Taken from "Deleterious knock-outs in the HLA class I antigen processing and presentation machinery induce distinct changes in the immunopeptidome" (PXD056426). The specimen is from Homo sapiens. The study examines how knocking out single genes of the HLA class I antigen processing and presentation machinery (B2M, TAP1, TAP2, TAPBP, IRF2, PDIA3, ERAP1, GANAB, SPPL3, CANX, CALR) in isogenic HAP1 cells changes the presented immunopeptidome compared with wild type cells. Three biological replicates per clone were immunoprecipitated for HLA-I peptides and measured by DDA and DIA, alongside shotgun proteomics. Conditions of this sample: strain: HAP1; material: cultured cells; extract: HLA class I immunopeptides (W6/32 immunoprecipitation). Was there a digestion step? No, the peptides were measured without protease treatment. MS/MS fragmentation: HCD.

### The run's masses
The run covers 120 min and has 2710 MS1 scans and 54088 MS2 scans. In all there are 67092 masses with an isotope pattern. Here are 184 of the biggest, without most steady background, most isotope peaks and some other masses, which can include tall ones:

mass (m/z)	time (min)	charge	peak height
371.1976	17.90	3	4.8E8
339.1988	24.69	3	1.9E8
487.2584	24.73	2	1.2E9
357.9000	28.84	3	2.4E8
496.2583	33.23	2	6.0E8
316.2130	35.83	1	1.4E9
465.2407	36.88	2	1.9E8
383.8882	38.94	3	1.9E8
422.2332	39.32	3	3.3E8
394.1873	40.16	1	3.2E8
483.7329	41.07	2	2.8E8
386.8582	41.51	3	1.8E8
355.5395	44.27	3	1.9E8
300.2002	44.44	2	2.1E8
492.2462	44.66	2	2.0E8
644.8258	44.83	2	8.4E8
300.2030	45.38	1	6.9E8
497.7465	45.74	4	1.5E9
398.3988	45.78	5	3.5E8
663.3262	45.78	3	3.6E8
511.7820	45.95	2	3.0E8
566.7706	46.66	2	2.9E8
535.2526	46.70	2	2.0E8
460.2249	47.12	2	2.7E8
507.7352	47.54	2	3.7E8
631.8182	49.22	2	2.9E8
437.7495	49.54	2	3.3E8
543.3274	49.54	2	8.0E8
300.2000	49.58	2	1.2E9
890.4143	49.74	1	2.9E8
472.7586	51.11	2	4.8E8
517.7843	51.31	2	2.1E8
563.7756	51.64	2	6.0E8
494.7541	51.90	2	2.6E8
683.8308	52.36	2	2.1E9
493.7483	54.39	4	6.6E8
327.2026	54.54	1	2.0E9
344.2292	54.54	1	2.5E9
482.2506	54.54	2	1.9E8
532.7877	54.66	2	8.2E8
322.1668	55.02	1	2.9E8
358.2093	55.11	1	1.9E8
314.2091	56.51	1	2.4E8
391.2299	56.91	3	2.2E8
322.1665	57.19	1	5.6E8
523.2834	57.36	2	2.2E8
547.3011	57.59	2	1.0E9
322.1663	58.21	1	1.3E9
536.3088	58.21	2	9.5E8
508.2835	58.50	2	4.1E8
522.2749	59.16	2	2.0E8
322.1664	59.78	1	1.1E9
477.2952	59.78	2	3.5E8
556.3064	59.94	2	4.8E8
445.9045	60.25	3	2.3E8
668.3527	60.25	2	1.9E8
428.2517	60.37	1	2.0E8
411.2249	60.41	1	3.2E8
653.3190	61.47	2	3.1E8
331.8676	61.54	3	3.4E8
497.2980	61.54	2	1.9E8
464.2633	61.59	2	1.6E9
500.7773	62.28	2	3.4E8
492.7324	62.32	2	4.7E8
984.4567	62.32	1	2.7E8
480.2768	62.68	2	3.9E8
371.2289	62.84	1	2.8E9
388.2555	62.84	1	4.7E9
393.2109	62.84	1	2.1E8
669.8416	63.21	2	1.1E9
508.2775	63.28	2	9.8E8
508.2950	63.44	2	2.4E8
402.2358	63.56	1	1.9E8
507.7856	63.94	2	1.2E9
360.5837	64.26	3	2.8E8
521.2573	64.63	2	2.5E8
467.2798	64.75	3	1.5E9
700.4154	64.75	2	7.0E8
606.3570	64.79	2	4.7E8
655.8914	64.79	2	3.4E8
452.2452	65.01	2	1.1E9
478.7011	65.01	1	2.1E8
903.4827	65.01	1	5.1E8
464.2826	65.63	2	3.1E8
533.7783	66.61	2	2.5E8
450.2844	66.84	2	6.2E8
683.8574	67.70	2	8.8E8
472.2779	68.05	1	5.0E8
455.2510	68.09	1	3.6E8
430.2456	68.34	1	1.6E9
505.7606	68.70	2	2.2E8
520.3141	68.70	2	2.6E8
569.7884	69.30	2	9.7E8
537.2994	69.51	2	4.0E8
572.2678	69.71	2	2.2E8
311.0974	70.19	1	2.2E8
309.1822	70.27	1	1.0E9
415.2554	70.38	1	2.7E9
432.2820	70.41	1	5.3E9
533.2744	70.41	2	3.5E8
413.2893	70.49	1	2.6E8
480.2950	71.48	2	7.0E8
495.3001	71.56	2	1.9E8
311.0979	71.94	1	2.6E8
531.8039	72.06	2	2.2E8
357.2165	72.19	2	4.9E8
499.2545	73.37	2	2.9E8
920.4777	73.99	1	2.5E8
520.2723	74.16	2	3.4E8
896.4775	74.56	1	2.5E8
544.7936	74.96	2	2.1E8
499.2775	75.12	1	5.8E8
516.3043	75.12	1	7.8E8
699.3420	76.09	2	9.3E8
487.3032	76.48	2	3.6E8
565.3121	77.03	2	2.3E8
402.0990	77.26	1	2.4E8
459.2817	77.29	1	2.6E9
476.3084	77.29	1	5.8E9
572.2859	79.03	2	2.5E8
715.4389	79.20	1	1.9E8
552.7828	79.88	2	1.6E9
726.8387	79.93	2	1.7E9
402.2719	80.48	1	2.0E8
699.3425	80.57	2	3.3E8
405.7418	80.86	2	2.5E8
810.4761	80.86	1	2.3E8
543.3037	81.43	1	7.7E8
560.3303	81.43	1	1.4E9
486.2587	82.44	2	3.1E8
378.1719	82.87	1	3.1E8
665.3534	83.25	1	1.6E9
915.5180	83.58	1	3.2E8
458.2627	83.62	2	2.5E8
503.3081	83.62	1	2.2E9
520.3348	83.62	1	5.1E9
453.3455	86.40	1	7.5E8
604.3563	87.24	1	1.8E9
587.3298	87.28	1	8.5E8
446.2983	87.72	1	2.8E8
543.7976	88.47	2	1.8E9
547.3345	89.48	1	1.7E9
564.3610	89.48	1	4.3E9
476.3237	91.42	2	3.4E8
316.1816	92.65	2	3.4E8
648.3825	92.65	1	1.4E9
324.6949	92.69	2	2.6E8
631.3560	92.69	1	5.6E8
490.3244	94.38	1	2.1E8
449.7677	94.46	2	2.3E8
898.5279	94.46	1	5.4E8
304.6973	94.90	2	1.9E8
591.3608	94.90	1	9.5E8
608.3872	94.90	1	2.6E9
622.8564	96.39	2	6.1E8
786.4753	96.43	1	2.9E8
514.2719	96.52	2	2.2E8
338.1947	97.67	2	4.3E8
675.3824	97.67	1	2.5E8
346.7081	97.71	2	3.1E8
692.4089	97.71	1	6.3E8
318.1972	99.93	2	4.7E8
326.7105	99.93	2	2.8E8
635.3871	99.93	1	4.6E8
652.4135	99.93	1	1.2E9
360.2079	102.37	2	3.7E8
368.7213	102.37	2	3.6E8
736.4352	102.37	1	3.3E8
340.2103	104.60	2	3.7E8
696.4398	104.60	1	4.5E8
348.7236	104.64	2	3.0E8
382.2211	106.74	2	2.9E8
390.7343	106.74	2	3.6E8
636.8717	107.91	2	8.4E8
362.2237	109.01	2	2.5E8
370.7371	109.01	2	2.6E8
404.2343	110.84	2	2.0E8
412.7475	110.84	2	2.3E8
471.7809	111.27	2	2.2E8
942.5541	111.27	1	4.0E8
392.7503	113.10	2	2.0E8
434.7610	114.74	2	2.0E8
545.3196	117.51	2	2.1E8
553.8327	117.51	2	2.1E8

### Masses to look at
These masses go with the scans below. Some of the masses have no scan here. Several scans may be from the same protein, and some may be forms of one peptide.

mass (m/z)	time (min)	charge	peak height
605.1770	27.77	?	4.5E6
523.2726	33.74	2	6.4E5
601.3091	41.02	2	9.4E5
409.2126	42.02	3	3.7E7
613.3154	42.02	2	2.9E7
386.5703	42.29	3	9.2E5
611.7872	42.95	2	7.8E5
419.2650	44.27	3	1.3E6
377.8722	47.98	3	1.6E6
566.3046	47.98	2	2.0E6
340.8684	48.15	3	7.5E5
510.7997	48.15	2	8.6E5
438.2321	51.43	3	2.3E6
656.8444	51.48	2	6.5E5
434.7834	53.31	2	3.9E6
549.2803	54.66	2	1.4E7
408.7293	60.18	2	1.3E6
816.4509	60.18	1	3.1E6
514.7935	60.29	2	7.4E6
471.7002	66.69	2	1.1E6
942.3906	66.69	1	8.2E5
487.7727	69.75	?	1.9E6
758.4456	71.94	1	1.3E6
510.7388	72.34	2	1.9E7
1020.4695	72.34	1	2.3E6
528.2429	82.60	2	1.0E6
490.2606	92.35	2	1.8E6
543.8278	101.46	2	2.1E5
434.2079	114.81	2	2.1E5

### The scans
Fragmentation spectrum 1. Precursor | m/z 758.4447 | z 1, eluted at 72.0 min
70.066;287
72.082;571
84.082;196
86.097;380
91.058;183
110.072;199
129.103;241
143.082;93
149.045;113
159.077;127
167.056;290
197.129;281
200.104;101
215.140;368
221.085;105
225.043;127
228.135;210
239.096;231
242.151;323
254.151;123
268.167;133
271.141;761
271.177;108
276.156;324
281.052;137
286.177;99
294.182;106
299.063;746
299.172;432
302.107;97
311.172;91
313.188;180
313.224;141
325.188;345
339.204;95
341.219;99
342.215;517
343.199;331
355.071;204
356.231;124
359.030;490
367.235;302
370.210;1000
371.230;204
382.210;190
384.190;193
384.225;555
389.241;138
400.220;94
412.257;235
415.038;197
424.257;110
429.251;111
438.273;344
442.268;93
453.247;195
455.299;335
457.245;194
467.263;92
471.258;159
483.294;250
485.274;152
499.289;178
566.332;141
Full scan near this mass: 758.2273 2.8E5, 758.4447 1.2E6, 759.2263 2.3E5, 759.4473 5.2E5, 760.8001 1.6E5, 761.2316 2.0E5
Plausible peptides:
1) AAVGALTGV: 95%
Annotation:
ion	m/z
imm(V)	72.082
imm(L/I)	86.097
b2	143.082
AVG internal	228.135
b3	242.151
ALT-H2O internal	268.167
a4	271.177
y3	276.156
ALT internal	286.177
b4	299.172
VGAL internal	341.219
a5	342.215
GALT internal	343.199
b5	370.210
y4-H2O	371.230
y4	389.241
y5-H2O	442.268
a6	455.299
b6	483.294
y6-H2O	499.289
b7-H2O	566.332

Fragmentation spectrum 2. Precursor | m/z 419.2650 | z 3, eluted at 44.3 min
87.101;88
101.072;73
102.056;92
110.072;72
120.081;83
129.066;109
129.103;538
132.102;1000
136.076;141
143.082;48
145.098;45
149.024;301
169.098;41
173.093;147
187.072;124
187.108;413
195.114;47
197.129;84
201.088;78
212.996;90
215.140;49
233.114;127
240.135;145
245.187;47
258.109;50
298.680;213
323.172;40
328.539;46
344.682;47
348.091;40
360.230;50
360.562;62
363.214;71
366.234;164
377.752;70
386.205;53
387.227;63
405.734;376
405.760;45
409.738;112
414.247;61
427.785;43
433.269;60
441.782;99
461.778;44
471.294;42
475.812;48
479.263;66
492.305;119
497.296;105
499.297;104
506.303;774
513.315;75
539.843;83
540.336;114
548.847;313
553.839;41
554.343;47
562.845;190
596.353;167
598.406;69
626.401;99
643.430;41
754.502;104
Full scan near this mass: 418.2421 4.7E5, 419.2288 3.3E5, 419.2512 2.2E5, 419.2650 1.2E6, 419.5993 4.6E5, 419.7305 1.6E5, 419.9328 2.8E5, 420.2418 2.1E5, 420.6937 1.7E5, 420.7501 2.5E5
Plausible peptides:
1) REKVIKGAEIL: 99%
Annotation:
ion	m/z
imm(E)	102.056
y1	132.102
y2	245.187
GAE internal	258.109
b6(2+)	377.752
KGAE internal	386.205
b3	414.247
b8-NH3(2+)	433.269
b8(2+)	441.782
b9-H2O(2+)	497.296
b9(2+)	506.303
b4	513.315
b10-H2O(2+)	553.839
b10-H2O(2+) iso1	554.343
b10(2+)	562.845
a5	598.406
b5	626.401
b6	754.502

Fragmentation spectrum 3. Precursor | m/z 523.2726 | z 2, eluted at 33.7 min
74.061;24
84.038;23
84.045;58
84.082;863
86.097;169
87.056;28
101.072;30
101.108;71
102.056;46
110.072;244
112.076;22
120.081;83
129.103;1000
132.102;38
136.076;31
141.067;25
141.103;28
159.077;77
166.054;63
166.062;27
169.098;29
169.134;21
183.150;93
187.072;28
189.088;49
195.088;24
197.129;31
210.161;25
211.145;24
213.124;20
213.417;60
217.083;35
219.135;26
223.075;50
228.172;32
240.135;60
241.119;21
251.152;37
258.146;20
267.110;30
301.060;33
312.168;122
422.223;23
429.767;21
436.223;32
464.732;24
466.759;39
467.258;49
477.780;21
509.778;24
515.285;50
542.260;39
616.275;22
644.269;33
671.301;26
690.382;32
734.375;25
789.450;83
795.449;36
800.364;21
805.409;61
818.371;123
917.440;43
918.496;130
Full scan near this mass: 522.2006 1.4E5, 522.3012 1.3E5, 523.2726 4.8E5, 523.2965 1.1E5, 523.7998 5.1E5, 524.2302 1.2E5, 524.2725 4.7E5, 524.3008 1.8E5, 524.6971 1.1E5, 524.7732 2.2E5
Plausible peptides:
1) KVFETEHGV: 99%
Annotation:
ion	m/z
imm(T)	74.061
imm(E-H2O)	84.045
imm(K-NH3)	84.082
a1	101.108
imm(E)	102.056
imm(H)	110.072
imm(F)	120.081
b2-H2O	210.161
b2-NH3	211.145
b2	228.172
y3	312.168
b7(2+)	436.223
b8(2+)	464.732
y5	542.260
y6	671.301
b6	734.375
y7-H2O	800.364
y7	818.371
y8	917.440

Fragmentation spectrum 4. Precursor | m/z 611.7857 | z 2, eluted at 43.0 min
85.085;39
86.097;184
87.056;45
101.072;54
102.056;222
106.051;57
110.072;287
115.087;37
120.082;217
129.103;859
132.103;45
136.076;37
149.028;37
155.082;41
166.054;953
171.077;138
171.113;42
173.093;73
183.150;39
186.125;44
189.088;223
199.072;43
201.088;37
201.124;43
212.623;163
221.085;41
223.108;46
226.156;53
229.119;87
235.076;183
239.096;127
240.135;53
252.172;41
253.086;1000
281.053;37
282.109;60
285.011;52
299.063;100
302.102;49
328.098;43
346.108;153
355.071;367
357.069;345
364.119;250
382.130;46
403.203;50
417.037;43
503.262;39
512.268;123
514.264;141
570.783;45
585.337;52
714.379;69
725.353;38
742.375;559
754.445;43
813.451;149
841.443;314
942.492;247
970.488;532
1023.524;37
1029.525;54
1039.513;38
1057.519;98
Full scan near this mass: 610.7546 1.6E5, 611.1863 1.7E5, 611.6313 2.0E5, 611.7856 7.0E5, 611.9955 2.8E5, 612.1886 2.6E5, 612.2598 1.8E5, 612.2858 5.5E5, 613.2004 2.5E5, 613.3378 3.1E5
Plausible peptides:
1) REVEVEVESM[+15.9949]: 99%
Annotation:
ion	m/z
imm(E)	102.056
y1	166.054
y2-CH4SO	189.088
EV-CO internal	201.124
EV internal	229.119
y2-H2O	235.076
y2	253.086
y3-H2O	364.119
y3	382.130
b4	514.264
a6	714.379
b6-NH3	725.353
b6	742.375
a7	813.451
b7	841.443
a8	942.492
b8	970.488
a9	1029.525
b9-H2O	1039.513
b9	1057.519

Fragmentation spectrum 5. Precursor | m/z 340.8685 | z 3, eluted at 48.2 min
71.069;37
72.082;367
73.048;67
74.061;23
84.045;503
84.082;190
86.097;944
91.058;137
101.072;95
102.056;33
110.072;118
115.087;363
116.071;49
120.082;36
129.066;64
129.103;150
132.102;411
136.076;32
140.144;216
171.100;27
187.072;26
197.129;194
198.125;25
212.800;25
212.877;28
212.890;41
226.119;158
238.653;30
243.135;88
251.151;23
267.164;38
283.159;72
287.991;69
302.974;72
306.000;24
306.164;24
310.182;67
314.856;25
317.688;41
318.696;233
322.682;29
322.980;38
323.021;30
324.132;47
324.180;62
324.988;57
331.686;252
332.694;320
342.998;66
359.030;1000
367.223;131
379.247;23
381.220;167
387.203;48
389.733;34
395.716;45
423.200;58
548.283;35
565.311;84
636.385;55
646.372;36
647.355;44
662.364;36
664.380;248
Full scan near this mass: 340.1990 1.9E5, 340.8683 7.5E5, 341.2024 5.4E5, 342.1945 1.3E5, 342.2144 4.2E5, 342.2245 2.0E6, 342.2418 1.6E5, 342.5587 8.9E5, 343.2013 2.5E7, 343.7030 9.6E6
Plausible peptides:
1) KLHGEVPQI: 99%
Annotation:
ion	m/z
imm(V)	72.082
imm(E-H2O)	84.045
imm(K-NH3)	84.082
imm(L/I)	86.097
imm(Q)	101.072
imm(E)	102.056
imm(H)	110.072
y1	132.102
y2-NH3	243.135
b5(2+)	283.159
HGE internal	324.132
b6-NH3(2+)	324.180
b6(2+)	332.694
b3	379.247
b7(2+)	381.220
HGEV internal	423.200
b5-NH3	548.283
b5	565.311
a6	636.385
b6-H2O	646.372
b6-NH3	647.355
b6	664.380

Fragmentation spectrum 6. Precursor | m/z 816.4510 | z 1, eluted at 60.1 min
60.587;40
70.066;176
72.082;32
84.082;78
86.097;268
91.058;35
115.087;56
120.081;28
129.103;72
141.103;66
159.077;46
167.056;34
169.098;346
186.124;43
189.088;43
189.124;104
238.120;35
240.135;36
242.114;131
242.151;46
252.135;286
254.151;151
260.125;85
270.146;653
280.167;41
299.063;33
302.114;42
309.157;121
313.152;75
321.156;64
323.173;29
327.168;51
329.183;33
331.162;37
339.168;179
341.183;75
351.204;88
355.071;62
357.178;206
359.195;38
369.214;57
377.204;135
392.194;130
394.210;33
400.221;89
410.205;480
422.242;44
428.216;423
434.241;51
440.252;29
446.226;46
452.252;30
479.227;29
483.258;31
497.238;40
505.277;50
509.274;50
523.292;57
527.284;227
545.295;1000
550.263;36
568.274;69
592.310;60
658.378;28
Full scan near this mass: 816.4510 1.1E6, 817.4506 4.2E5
Plausible peptides:
1) ASIPATSAV: 99%
Annotation:
ion	m/z
imm(P)	70.066
imm(V)	72.082
imm(L/I)	86.097
b2	159.077
y2	189.124
ATS-H2O internal	242.114
PAT-H2O internal	252.135
ATS internal	260.125
PAT internal	270.146
ATSA internal	331.162
b4-H2O	351.204
PATS internal	357.178
y4-H2O	359.195
b4	369.214
y4	377.204
b5-H2O	422.242
PATSA internal	428.216
b5	440.252
b6-H2O	523.292
y6-H2O	527.284
y6	545.295
y7	658.378

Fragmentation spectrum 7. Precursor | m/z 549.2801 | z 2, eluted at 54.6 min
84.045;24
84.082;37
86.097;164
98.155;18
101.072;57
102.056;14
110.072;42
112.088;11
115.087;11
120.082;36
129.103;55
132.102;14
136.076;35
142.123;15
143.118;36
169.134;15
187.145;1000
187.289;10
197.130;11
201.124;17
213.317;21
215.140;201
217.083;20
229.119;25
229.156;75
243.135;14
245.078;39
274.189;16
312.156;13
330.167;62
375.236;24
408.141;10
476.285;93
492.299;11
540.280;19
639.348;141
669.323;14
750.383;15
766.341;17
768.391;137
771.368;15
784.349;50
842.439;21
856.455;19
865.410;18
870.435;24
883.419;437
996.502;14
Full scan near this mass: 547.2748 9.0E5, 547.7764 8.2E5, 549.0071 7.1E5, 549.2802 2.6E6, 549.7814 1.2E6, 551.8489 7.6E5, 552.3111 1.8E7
Plausible peptides:
1) TLDEYTTRV: 99%
Annotation:
ion	m/z
imm(E-H2O)	84.045
imm(L/I)	86.097
imm(E)	102.056
imm(R-NH3)	112.088
imm(Y)	136.076
a2	187.145
b2-H2O	197.130
LD-CO internal	201.124
b2	215.140
DE-CO internal	217.083
LD internal	229.119
DE internal	245.078
y2	274.189
b3-H2O	312.156
b3	330.167
y3	375.236
DEY internal	408.141
y4	476.285
y5	639.348
y6-H2O	750.383
y6	768.391
y7-H2O	865.410
y7	883.419
y8	996.502

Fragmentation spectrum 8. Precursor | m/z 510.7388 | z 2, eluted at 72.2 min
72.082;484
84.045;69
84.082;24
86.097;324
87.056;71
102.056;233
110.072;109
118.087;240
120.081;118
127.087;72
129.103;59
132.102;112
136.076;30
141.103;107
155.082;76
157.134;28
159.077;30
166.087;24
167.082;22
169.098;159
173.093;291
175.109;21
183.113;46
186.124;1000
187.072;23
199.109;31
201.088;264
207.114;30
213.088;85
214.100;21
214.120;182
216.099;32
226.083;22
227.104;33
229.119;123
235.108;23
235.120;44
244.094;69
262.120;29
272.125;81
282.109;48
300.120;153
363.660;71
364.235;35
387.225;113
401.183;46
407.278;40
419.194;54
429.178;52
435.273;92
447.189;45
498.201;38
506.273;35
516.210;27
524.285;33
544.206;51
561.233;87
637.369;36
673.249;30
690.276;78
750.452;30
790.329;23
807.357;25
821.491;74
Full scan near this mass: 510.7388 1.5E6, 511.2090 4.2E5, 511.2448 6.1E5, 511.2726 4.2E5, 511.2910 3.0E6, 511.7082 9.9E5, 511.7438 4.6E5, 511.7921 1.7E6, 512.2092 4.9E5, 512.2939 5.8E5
Plausible peptides:
1) NVPDSFNEV: 60%
Annotation:
ion	m/z
imm(V)	72.082
imm(E-H2O)	84.045
a1	87.056
imm(E)	102.056
y1	118.087
imm(F)	120.081
a2	186.124
b2	214.120
y2-H2O	229.119
PDS-H2O internal	282.109
PDS internal	300.120
PDSF internal	447.189
PDSFN internal	561.233
PDSFNE internal	690.276
y7-NH3	790.329
y7	807.357
Probably mixed in: AEALIHPTGL (2+, m/z 511.29): y1 132.102, b2 201.088, b3 272.125, y4 387.225, y5 524.285, y6 637.369, y7 750.452, y8 821.491

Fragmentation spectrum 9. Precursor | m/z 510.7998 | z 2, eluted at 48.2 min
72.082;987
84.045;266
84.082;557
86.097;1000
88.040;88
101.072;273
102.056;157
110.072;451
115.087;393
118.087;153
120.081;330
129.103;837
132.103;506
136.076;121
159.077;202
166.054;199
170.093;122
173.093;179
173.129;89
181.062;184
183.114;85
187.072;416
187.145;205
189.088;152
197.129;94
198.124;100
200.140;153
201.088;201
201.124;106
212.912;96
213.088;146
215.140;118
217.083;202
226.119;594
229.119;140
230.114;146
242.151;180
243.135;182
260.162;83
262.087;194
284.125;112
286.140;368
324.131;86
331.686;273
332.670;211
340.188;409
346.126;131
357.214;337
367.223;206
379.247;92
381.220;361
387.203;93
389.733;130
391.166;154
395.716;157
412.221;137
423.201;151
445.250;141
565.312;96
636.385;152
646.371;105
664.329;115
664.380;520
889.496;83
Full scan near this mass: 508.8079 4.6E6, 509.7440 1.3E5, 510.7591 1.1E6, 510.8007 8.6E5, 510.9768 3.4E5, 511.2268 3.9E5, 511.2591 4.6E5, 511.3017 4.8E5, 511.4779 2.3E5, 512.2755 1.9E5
Same neutral mass as scan 5, at another charge and at about the same time. The peaks in common include that scan's b3, b5, b6, b7(2+) and y1.
Plausible peptides:
1) KLHGEVPQI: 99%
Annotation:
ion	m/z
imm(V)	72.082
imm(E-H2O)	84.045
imm(K-NH3)	84.082
imm(L/I)	86.097
imm(Q)	101.072
imm(E)	102.056
imm(H)	110.072
y1	132.103
y2-H2O	242.151
y2-NH3	243.135
y2	260.162
GEV internal	286.140
HGE internal	324.131
y3-NH3	340.188
y3	357.214
b3	379.247
b7(2+)	381.220
HGEV internal	423.201
b8(2+)	445.250
b5	565.312
a6	636.385
b6-H2O	646.371
b6	664.380
b8	889.496

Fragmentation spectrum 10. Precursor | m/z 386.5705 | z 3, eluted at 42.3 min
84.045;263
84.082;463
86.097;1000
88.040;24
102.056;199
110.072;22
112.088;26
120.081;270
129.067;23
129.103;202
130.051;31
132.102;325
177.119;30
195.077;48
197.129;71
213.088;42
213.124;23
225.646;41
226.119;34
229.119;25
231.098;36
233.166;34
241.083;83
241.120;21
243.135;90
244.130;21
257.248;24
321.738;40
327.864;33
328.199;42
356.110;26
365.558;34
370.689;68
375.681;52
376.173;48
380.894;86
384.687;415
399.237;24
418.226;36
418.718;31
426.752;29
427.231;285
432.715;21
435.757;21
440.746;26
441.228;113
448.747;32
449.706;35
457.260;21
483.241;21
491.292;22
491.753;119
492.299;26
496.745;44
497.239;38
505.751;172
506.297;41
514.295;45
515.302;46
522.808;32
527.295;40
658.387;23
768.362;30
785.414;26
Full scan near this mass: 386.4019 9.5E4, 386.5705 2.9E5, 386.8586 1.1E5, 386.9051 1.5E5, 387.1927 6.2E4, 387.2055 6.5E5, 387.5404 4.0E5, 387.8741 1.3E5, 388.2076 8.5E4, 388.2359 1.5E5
Plausible peptides:
1) KEEEIRKIL: 99%
Annotation:
ion	m/z
imm(E-H2O)	84.045
imm(K-NH3)	84.082
imm(L/I)	86.097
imm(E)	102.056
imm(R-NH3)	112.088
y1	132.102
b2-NH3	241.120
y5(2+)	321.738
p-NH3(3+)	380.894
EIR internal	399.237
b7-NH3(2+)	448.747
b7(2+)	457.260
y8-H2O(2+)	506.297
y8(2+)	515.302
b6	785.414

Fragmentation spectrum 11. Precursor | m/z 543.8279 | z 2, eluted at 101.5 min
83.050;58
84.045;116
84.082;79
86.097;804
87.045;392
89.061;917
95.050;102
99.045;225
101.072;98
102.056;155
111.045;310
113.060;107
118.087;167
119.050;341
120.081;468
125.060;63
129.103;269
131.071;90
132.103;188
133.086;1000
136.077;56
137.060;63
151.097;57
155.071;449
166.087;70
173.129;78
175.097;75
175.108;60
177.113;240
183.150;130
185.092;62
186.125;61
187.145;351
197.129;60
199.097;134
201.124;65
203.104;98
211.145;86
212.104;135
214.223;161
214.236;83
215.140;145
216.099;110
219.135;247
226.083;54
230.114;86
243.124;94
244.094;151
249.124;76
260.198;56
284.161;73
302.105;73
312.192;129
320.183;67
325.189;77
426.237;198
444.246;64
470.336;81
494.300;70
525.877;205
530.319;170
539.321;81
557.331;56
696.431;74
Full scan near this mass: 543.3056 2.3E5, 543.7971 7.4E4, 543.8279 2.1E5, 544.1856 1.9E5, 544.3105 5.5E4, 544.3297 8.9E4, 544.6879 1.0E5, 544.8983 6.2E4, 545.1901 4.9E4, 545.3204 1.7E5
Plausible peptides:
1) TLQTIPLTTV: 99%
Annotation:
ion	m/z
imm(Q-NH3)	84.045
imm(L/I)	86.097
imm(Q)	101.072
y1	118.087
a2	187.145
b2-H2O	197.129
y2-H2O	201.124
b2	215.140
y2	219.135
TIP internal	312.192
y3	320.183
b3-H2O	325.189
b4-H2O	426.237
b4	444.246
y5	530.319
b5-H2O	539.321
b5	557.331

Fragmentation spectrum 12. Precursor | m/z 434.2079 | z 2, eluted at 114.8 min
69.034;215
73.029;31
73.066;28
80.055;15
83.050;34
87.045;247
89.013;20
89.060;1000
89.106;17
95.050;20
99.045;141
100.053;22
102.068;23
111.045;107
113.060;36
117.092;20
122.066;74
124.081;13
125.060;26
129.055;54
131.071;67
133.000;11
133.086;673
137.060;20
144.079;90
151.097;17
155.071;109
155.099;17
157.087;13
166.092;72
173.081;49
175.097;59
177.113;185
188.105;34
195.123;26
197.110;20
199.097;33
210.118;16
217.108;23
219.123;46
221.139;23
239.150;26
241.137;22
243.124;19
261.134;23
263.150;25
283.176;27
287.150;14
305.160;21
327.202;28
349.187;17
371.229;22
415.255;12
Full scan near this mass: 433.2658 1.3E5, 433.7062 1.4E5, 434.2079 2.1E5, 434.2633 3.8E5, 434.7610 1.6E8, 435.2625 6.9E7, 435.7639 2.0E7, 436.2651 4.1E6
Plausible peptides: no peptide assigned

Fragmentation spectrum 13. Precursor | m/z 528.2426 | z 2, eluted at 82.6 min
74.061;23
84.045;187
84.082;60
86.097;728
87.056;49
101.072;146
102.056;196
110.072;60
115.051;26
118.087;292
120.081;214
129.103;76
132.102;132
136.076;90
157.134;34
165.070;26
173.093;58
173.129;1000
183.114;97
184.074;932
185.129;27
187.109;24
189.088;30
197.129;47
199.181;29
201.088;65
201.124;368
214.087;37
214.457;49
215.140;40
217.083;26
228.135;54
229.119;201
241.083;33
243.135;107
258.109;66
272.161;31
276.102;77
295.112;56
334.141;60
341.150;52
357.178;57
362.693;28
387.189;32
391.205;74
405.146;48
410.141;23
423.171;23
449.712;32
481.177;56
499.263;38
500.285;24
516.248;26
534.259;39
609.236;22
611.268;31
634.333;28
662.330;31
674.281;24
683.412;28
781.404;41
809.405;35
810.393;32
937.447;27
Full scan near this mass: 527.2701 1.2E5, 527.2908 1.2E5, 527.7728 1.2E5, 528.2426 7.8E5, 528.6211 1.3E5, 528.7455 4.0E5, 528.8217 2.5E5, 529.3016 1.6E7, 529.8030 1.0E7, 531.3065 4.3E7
Plausible peptides:
1) SLADFM[+15.9949]QEV: 99%
Annotation:
ion	m/z
imm(E-H2O)	84.045
imm(L/I)	86.097
imm(Q)	101.072
imm(E)	102.056
y1	118.087
imm(F)	120.081
LA-CO internal	157.134
a2	173.129
b2-H2O	183.114
LA internal	185.129
b2	201.124
y2-H2O	229.119
QE internal	258.109
b3	272.161
M[+15.9949]Q internal	276.102
FM[+15.9949] internal	295.112
ADF internal	334.141
y3-H2O	357.178
b4	387.189
M[+15.9949]QE internal	405.146
DFM[+15.9949] internal	410.141
FM[+15.9949]Q internal	423.171
ADFM[+15.9949] internal	481.177
b5-H2O	516.248
b5	534.259

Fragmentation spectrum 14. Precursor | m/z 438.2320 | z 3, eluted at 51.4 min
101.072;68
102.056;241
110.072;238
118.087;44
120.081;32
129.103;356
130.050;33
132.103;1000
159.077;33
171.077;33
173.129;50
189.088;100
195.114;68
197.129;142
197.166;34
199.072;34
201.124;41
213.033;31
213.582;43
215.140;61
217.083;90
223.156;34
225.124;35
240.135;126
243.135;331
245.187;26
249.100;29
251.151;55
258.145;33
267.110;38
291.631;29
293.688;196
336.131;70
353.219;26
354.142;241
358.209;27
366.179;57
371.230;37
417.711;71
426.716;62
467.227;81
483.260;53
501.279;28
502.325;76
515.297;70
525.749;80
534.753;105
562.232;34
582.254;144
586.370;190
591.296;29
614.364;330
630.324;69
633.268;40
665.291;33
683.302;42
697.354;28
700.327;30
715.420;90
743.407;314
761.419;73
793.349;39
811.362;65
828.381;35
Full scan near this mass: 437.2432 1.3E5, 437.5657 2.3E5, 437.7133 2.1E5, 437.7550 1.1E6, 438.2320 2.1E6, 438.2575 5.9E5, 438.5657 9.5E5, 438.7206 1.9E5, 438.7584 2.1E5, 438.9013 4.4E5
Plausible peptides:
1) SEHLDTQKELL: 99%
Annotation:
ion	m/z
imm(Q)	101.072
imm(E)	102.056
imm(H)	110.072
y1	132.103
a2	189.088
b2-H2O	199.072
b2	217.083
y2	245.187
b5(2+)	291.631
b3-H2O	336.131
KEL-H2O internal	353.219
b3	354.142
TQK internal	358.209
HLD internal	366.179
KEL internal	371.230
b4	467.227
y4	502.325
b9-H2O(2+)	525.749
b9(2+)	534.753
b5	582.254
b10(2+)	591.296
b6-H2O	665.291
b6	683.302
b7-H2O	793.349
b7	811.362

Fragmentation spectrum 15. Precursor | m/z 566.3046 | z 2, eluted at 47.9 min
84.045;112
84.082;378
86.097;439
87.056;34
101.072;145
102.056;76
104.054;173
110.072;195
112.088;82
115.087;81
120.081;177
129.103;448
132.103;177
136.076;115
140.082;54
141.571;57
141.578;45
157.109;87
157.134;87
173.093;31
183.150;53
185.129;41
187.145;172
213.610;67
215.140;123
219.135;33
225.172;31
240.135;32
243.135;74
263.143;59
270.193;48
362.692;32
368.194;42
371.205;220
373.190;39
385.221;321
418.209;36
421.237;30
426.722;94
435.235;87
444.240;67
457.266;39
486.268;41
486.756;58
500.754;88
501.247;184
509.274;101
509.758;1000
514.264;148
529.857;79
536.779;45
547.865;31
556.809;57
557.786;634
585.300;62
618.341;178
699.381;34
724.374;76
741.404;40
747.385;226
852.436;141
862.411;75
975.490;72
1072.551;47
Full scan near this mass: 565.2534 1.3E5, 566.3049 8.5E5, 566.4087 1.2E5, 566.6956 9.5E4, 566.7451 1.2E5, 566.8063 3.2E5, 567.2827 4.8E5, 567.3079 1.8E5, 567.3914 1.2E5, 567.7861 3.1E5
Plausible peptides:
1) RLDEARQML: 99%
Annotation:
ion	m/z
imm(E-H2O)	84.045
imm(L/I)	86.097
imm(Q)	101.072
imm(E)	102.056
imm(M)	104.054
imm(R-NH3)	112.088
y1	132.103
y2	263.143
b2	270.193
b6-NH3(2+)	362.692
b3-NH3	368.194
b6(2+)	371.205
y3-H2O	373.190
b3	385.221
b7-NH3(2+)	426.722
b7(2+)	435.235
a4	486.268
b8(2+)	500.754
b4	514.264
p-NH3(2+)	557.786
b5	585.300
y5	618.341
b6-NH3	724.374
b6	741.404
y6	747.385
b7-NH3	852.436
y7	862.411
y8	975.490

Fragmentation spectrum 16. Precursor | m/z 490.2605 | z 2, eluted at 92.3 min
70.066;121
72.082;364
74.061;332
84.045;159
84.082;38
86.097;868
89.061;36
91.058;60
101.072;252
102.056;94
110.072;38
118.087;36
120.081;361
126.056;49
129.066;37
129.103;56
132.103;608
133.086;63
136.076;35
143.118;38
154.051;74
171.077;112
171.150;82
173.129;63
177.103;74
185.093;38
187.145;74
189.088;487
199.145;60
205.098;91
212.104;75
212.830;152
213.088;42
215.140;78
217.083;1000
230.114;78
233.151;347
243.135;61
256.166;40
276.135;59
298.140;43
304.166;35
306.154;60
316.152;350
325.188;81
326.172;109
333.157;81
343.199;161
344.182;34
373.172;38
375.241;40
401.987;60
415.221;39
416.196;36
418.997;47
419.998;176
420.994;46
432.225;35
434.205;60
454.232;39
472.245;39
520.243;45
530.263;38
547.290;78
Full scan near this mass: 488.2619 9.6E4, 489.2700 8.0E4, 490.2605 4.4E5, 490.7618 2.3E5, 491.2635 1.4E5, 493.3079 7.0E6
Plausible peptides:
1) SEVVGFQTL: 99%
Annotation:
ion	m/z
imm(V)	72.082
imm(T)	74.061
imm(E-H2O)	84.045
imm(L/I)	86.097
imm(Q)	101.072
imm(E)	102.056
imm(F)	120.081
y1	132.103
VV-CO internal	171.150
GF-CO internal	177.103
a2	189.088
VV internal	199.145
GF internal	205.098
QT-H2O internal	212.104
y2-H2O	215.140
b2	217.083
QT internal	230.114
y2	233.151
VVG internal	256.166
FQ internal	276.135
b3-H2O	298.140
VGF internal	304.166
b3	316.152
GFQ internal	333.157
y3-H2O	343.199
y3-NH3	344.182
b4	415.221
VGFQ internal	432.225
GFQT internal	434.205
b5-H2O	454.232
b5	472.245
y5-H2O	547.290

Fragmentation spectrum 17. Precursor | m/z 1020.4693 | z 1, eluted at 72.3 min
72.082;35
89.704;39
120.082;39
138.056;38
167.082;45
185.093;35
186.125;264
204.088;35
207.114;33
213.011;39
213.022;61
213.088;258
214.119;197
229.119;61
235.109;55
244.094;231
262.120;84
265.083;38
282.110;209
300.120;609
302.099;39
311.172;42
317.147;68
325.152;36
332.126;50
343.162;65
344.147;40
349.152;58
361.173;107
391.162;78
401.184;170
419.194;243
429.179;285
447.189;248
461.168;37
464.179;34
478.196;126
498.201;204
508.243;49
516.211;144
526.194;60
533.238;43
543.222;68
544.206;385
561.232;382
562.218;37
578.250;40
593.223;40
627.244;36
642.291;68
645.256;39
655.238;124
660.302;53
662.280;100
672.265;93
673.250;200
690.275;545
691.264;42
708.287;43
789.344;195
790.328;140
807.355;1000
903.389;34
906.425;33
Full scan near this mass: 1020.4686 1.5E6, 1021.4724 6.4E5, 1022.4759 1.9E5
Plausible peptides:
1) NVPDSFNEV: 99%
Annotation:
ion	m/z
imm(V)	72.082
imm(F)	120.082
a2	186.125
b2	214.119
y2-H2O	229.119
PDS-H2O internal	282.110
PDS internal	300.120
b3	311.172
y3-H2O	343.162
SFN internal	349.152
y3	361.173
FNE internal	391.162
PDSF internal	447.189
DSFN internal	464.179
SFNE internal	478.196
y4	508.243
PDSFN internal	561.232
y5-NH3	578.250
b6-H2O	642.291
b6	660.302
PDSFNE internal	690.275
y7-H2O	789.344
y7-NH3	790.328
y7	807.355
b8	903.389
y8	906.425

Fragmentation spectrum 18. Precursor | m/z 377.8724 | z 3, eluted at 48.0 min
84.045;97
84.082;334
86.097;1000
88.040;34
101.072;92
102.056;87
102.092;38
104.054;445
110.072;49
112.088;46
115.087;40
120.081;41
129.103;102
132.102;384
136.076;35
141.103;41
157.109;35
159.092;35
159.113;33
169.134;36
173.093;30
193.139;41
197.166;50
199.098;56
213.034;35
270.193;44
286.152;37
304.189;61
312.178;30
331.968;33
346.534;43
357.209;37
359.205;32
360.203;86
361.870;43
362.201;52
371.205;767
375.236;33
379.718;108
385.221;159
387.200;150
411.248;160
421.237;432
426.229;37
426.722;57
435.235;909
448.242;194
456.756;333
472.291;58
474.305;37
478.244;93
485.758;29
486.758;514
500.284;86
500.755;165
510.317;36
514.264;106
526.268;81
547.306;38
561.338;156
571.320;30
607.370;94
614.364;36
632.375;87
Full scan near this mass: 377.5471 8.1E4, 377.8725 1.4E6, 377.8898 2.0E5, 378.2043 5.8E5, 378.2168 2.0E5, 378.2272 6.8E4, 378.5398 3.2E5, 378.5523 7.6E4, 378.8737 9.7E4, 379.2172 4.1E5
The same neutral mass as scan 15, at another charge and at about the same time. The peaks in common include that scan's b2, b3, b4, b6(2+), b7(2+), b8(2+) and y1.
Plausible peptides:
1) RLDEARQML: 99%
Annotation:
ion	m/z
imm(E-H2O)	84.045
imm(L/I)	86.097
imm(D)	88.040
imm(Q)	101.072
imm(E)	102.056
imm(M)	104.054
imm(R-NH3)	112.088
y1	132.102
b2	270.193
b6-H2O(2+)	362.201
b6(2+)	371.205
b3	385.221
b7-H2O(2+)	426.229
b7-NH3(2+)	426.722
b7(2+)	435.235
b8(2+)	500.755
b4	514.264
y4	547.306

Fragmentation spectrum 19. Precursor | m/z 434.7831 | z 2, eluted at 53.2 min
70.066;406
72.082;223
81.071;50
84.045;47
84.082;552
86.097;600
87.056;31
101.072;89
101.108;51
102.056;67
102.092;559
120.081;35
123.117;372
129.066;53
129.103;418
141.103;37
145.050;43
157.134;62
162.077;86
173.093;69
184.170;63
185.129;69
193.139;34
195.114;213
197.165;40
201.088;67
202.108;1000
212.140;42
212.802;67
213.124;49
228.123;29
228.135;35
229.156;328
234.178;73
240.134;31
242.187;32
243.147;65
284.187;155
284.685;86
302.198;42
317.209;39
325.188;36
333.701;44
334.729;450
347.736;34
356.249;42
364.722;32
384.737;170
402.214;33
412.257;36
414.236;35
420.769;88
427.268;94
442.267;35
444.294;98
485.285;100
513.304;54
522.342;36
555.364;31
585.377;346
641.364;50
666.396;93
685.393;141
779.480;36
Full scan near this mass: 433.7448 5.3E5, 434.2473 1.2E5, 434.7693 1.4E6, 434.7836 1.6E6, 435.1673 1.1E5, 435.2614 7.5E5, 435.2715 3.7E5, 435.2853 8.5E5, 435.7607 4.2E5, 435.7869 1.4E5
Plausible peptides: not identified

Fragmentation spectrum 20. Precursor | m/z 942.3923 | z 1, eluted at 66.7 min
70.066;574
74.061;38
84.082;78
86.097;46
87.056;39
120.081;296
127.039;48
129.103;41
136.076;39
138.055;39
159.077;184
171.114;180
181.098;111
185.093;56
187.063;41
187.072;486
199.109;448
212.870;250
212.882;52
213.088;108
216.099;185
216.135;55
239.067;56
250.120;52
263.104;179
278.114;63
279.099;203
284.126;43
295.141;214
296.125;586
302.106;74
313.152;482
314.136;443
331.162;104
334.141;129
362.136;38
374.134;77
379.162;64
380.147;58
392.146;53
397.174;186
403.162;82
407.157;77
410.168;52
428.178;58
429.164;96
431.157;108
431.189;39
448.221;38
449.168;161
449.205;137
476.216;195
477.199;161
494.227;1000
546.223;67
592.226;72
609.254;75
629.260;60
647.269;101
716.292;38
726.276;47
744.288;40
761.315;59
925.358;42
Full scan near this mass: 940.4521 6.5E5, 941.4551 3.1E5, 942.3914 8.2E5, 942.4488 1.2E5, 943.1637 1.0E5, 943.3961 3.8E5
Plausible peptides:
1) GEFDPTNY: 99%
Annotation:
ion	m/z
imm(P)	70.066
imm(T)	74.061
imm(N)	87.056
imm(F)	120.081
imm(Y)	136.076
a2	159.077
PT-CO internal	171.114
PT-H2O internal	181.098
DP-CO internal	185.093
b2	187.072
PT internal	199.109
DP internal	213.088
TN internal	216.099
FD internal	263.104
y2-H2O	278.114
PTN-H2O internal	295.141
y2	296.125
PTN internal	313.152
DPT internal	314.136
b3	334.141
EFD-H2O internal	374.134
y3-H2O	379.162
EFD internal	392.146
y3	397.174
DPTN internal	428.178
b4-H2O	431.157
b4	449.168
y4-H2O	476.216
y4-NH3	477.199
y4	494.227
b5	546.223
y5-NH3	592.226
y5	609.254
b6-H2O	629.260
b6	647.269
b7-NH3	744.288
b7	761.315
p-NH3	925.358

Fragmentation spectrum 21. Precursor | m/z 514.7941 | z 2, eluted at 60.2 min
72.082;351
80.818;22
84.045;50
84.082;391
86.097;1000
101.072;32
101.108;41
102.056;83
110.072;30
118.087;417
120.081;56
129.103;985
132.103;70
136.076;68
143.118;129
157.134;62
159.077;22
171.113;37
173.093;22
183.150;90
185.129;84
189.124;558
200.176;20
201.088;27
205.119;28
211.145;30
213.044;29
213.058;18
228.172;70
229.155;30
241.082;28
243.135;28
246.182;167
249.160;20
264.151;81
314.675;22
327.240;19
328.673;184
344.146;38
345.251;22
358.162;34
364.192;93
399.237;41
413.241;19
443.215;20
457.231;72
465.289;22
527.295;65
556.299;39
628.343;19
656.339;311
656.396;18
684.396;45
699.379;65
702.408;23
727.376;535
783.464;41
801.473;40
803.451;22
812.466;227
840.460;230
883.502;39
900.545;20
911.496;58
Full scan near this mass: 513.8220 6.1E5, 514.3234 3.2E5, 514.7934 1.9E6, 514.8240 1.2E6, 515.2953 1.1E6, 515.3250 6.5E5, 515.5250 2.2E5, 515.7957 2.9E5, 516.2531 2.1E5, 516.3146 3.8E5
Plausible peptides:
1) REIQEAIAV: 99%
Annotation:
ion	m/z
imm(V)	72.082
imm(E-H2O)	84.045
imm(L/I)	86.097
imm(Q)	101.072
imm(E)	102.056
y1	118.087
AI-CO internal	157.134
y2-H2O	171.113
EA-CO internal	173.093
AI internal	185.129
y2	189.124
EA internal	201.088
EI internal	243.135
b4(2+)	264.151
b5(2+)	328.673
b6(2+)	364.192
b3	399.237
b4	527.295
a5	628.343
b5	656.339
a6	699.379
b6	727.376
a7	812.466
b7	840.460
a8	883.502
b8	911.496

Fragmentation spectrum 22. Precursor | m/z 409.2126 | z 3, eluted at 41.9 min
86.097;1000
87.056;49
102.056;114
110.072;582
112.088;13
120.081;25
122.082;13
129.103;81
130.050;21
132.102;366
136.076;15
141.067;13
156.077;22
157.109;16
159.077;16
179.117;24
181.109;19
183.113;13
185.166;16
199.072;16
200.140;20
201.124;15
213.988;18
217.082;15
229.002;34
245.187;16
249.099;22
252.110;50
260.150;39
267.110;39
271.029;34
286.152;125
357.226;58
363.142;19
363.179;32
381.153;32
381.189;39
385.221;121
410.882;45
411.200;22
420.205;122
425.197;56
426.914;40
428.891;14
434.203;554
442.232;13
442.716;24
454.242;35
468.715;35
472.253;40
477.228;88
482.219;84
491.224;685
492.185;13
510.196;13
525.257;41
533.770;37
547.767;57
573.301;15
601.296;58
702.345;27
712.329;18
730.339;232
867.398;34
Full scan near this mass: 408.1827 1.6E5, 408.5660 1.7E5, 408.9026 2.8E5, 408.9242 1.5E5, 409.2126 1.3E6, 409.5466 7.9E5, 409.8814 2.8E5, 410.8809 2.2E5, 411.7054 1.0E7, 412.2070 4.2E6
Plausible peptides:
1) REVSEEHNLL: 99%
Annotation:
ion	m/z
imm(L/I)	86.097
imm(N)	87.056
imm(E)	102.056
imm(H)	110.072
imm(R-NH3)	112.088
y1	132.102
SE-H2O internal	199.072
SE internal	217.082
y2	245.187
EH-H2O internal	249.099
HN internal	252.110
EH internal	267.110
b2	286.152
a3	357.226
EHN-H2O internal	363.142
EHN internal	381.153
b3	385.221
b7-H2O(2+)	425.197
b7(2+)	434.203
b4-H2O	454.242
b4	472.253
b8-H2O(2+)	482.219
b8(2+)	491.224
EEHN internal	510.196
b9(2+)	547.767
a5	573.301
b5	601.296
a6	702.345
b6-H2O	712.329
b6	730.339
b7	867.398

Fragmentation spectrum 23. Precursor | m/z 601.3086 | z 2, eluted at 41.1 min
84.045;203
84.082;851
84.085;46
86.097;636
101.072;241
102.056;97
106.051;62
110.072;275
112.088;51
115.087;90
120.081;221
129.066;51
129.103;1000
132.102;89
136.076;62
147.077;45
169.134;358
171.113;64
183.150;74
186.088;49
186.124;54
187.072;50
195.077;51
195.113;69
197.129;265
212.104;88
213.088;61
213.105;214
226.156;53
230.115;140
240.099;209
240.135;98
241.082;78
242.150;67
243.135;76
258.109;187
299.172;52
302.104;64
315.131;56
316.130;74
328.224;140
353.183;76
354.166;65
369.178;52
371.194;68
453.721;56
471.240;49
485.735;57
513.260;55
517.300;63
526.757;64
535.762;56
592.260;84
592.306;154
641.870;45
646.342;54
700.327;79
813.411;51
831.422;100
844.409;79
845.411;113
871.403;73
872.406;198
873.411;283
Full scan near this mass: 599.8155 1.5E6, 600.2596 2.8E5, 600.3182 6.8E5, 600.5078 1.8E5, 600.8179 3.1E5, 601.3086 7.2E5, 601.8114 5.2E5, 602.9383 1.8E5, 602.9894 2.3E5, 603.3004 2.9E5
Plausible peptides:
1) QEIGQEKEQL: 99%
Annotation:
ion	m/z
imm(E-H2O)	84.045
imm(K-NH3)	84.082
imm(L/I)	86.097
a1	101.072
imm(E)	102.056
y1	132.102
a2	230.115
b2-H2O	240.099
b2-NH3	241.082
y2-H2O	242.150
y2-NH3	243.135
b2	258.109
IGQ internal	299.172
GQE internal	315.131
b3-H2O	353.183
b3-NH3	354.166
b3	371.194
y4	517.300
b9-H2O(2+)	526.757
b9(2+)	535.762
p-H2O(2+)	592.306
y5	646.342
b7	813.411
y7	831.422

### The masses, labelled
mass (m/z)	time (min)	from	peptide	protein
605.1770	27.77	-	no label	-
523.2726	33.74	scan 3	KVFETEHGV	ZRANB3
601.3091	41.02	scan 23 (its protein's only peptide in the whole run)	QEIGQEKEQL	GRIPAP1 (rests on one peptide)
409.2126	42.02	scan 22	REVSEEHNLL	POLD2
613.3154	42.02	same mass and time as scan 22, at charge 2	REVSEEHNLL	POLD2
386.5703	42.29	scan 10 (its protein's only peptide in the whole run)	KEEEIRKIL	SLC9A1 (rests on one peptide)
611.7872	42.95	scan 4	REVEVEVESM[+15.9949]	SND1
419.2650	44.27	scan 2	REKVIKGAEIL	PSMD6
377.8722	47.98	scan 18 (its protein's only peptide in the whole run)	RLDEARQML	NUP85 (rests on one peptide)
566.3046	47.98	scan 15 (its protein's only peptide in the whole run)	RLDEARQML	NUP85 (rests on one peptide)
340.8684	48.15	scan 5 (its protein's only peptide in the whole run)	KLHGEVPQI	RELCH (rests on one peptide)
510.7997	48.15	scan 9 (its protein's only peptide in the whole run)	KLHGEVPQI	RELCH (rests on one peptide)
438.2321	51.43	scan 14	SEHLDTQKELL	KIF20A
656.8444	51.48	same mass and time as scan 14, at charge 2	SEHLDTQKELL	KIF20A
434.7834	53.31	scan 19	no label	-
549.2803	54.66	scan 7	TLDEYTTRV	NRF1
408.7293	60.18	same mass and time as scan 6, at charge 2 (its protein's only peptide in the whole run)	ASIPATSAV	TAF9 (rests on one peptide)
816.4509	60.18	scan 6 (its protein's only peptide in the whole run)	ASIPATSAV	TAF9 (rests on one peptide)
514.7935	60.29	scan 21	REIQEAIAV	QRICH1
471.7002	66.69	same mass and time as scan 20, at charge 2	GEFDPTNY	POLD2
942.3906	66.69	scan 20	GEFDPTNY	POLD2
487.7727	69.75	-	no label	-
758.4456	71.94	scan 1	AAVGALTGV	NRF1
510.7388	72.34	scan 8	NVPDSFNEV (uncertain)	INTS2, if the peptide is right
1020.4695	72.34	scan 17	NVPDSFNEV	INTS2
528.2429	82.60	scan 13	SLADFM[+15.9949]QEV	CNOT1
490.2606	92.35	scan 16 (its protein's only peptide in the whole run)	SEVVGFQTL	PPP1R15B (rests on one peptide)
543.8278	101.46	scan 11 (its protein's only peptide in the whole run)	TLQTIPLTTV	ELF4 (rests on one peptide)
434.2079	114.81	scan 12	no label	-

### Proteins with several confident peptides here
- Scans 1 and 7: 2 peptides of Nuclear respiratory factor 1 (NRF1, Q16656). These scans cover residues 118-126 and 437-445 of its 503 residues.
- Scans 20 and 22: 2 peptides of DNA polymerase delta subunit 2 (POLD2, P49005). These scans cover residues 109-118 and 297-304 of its 469 residues.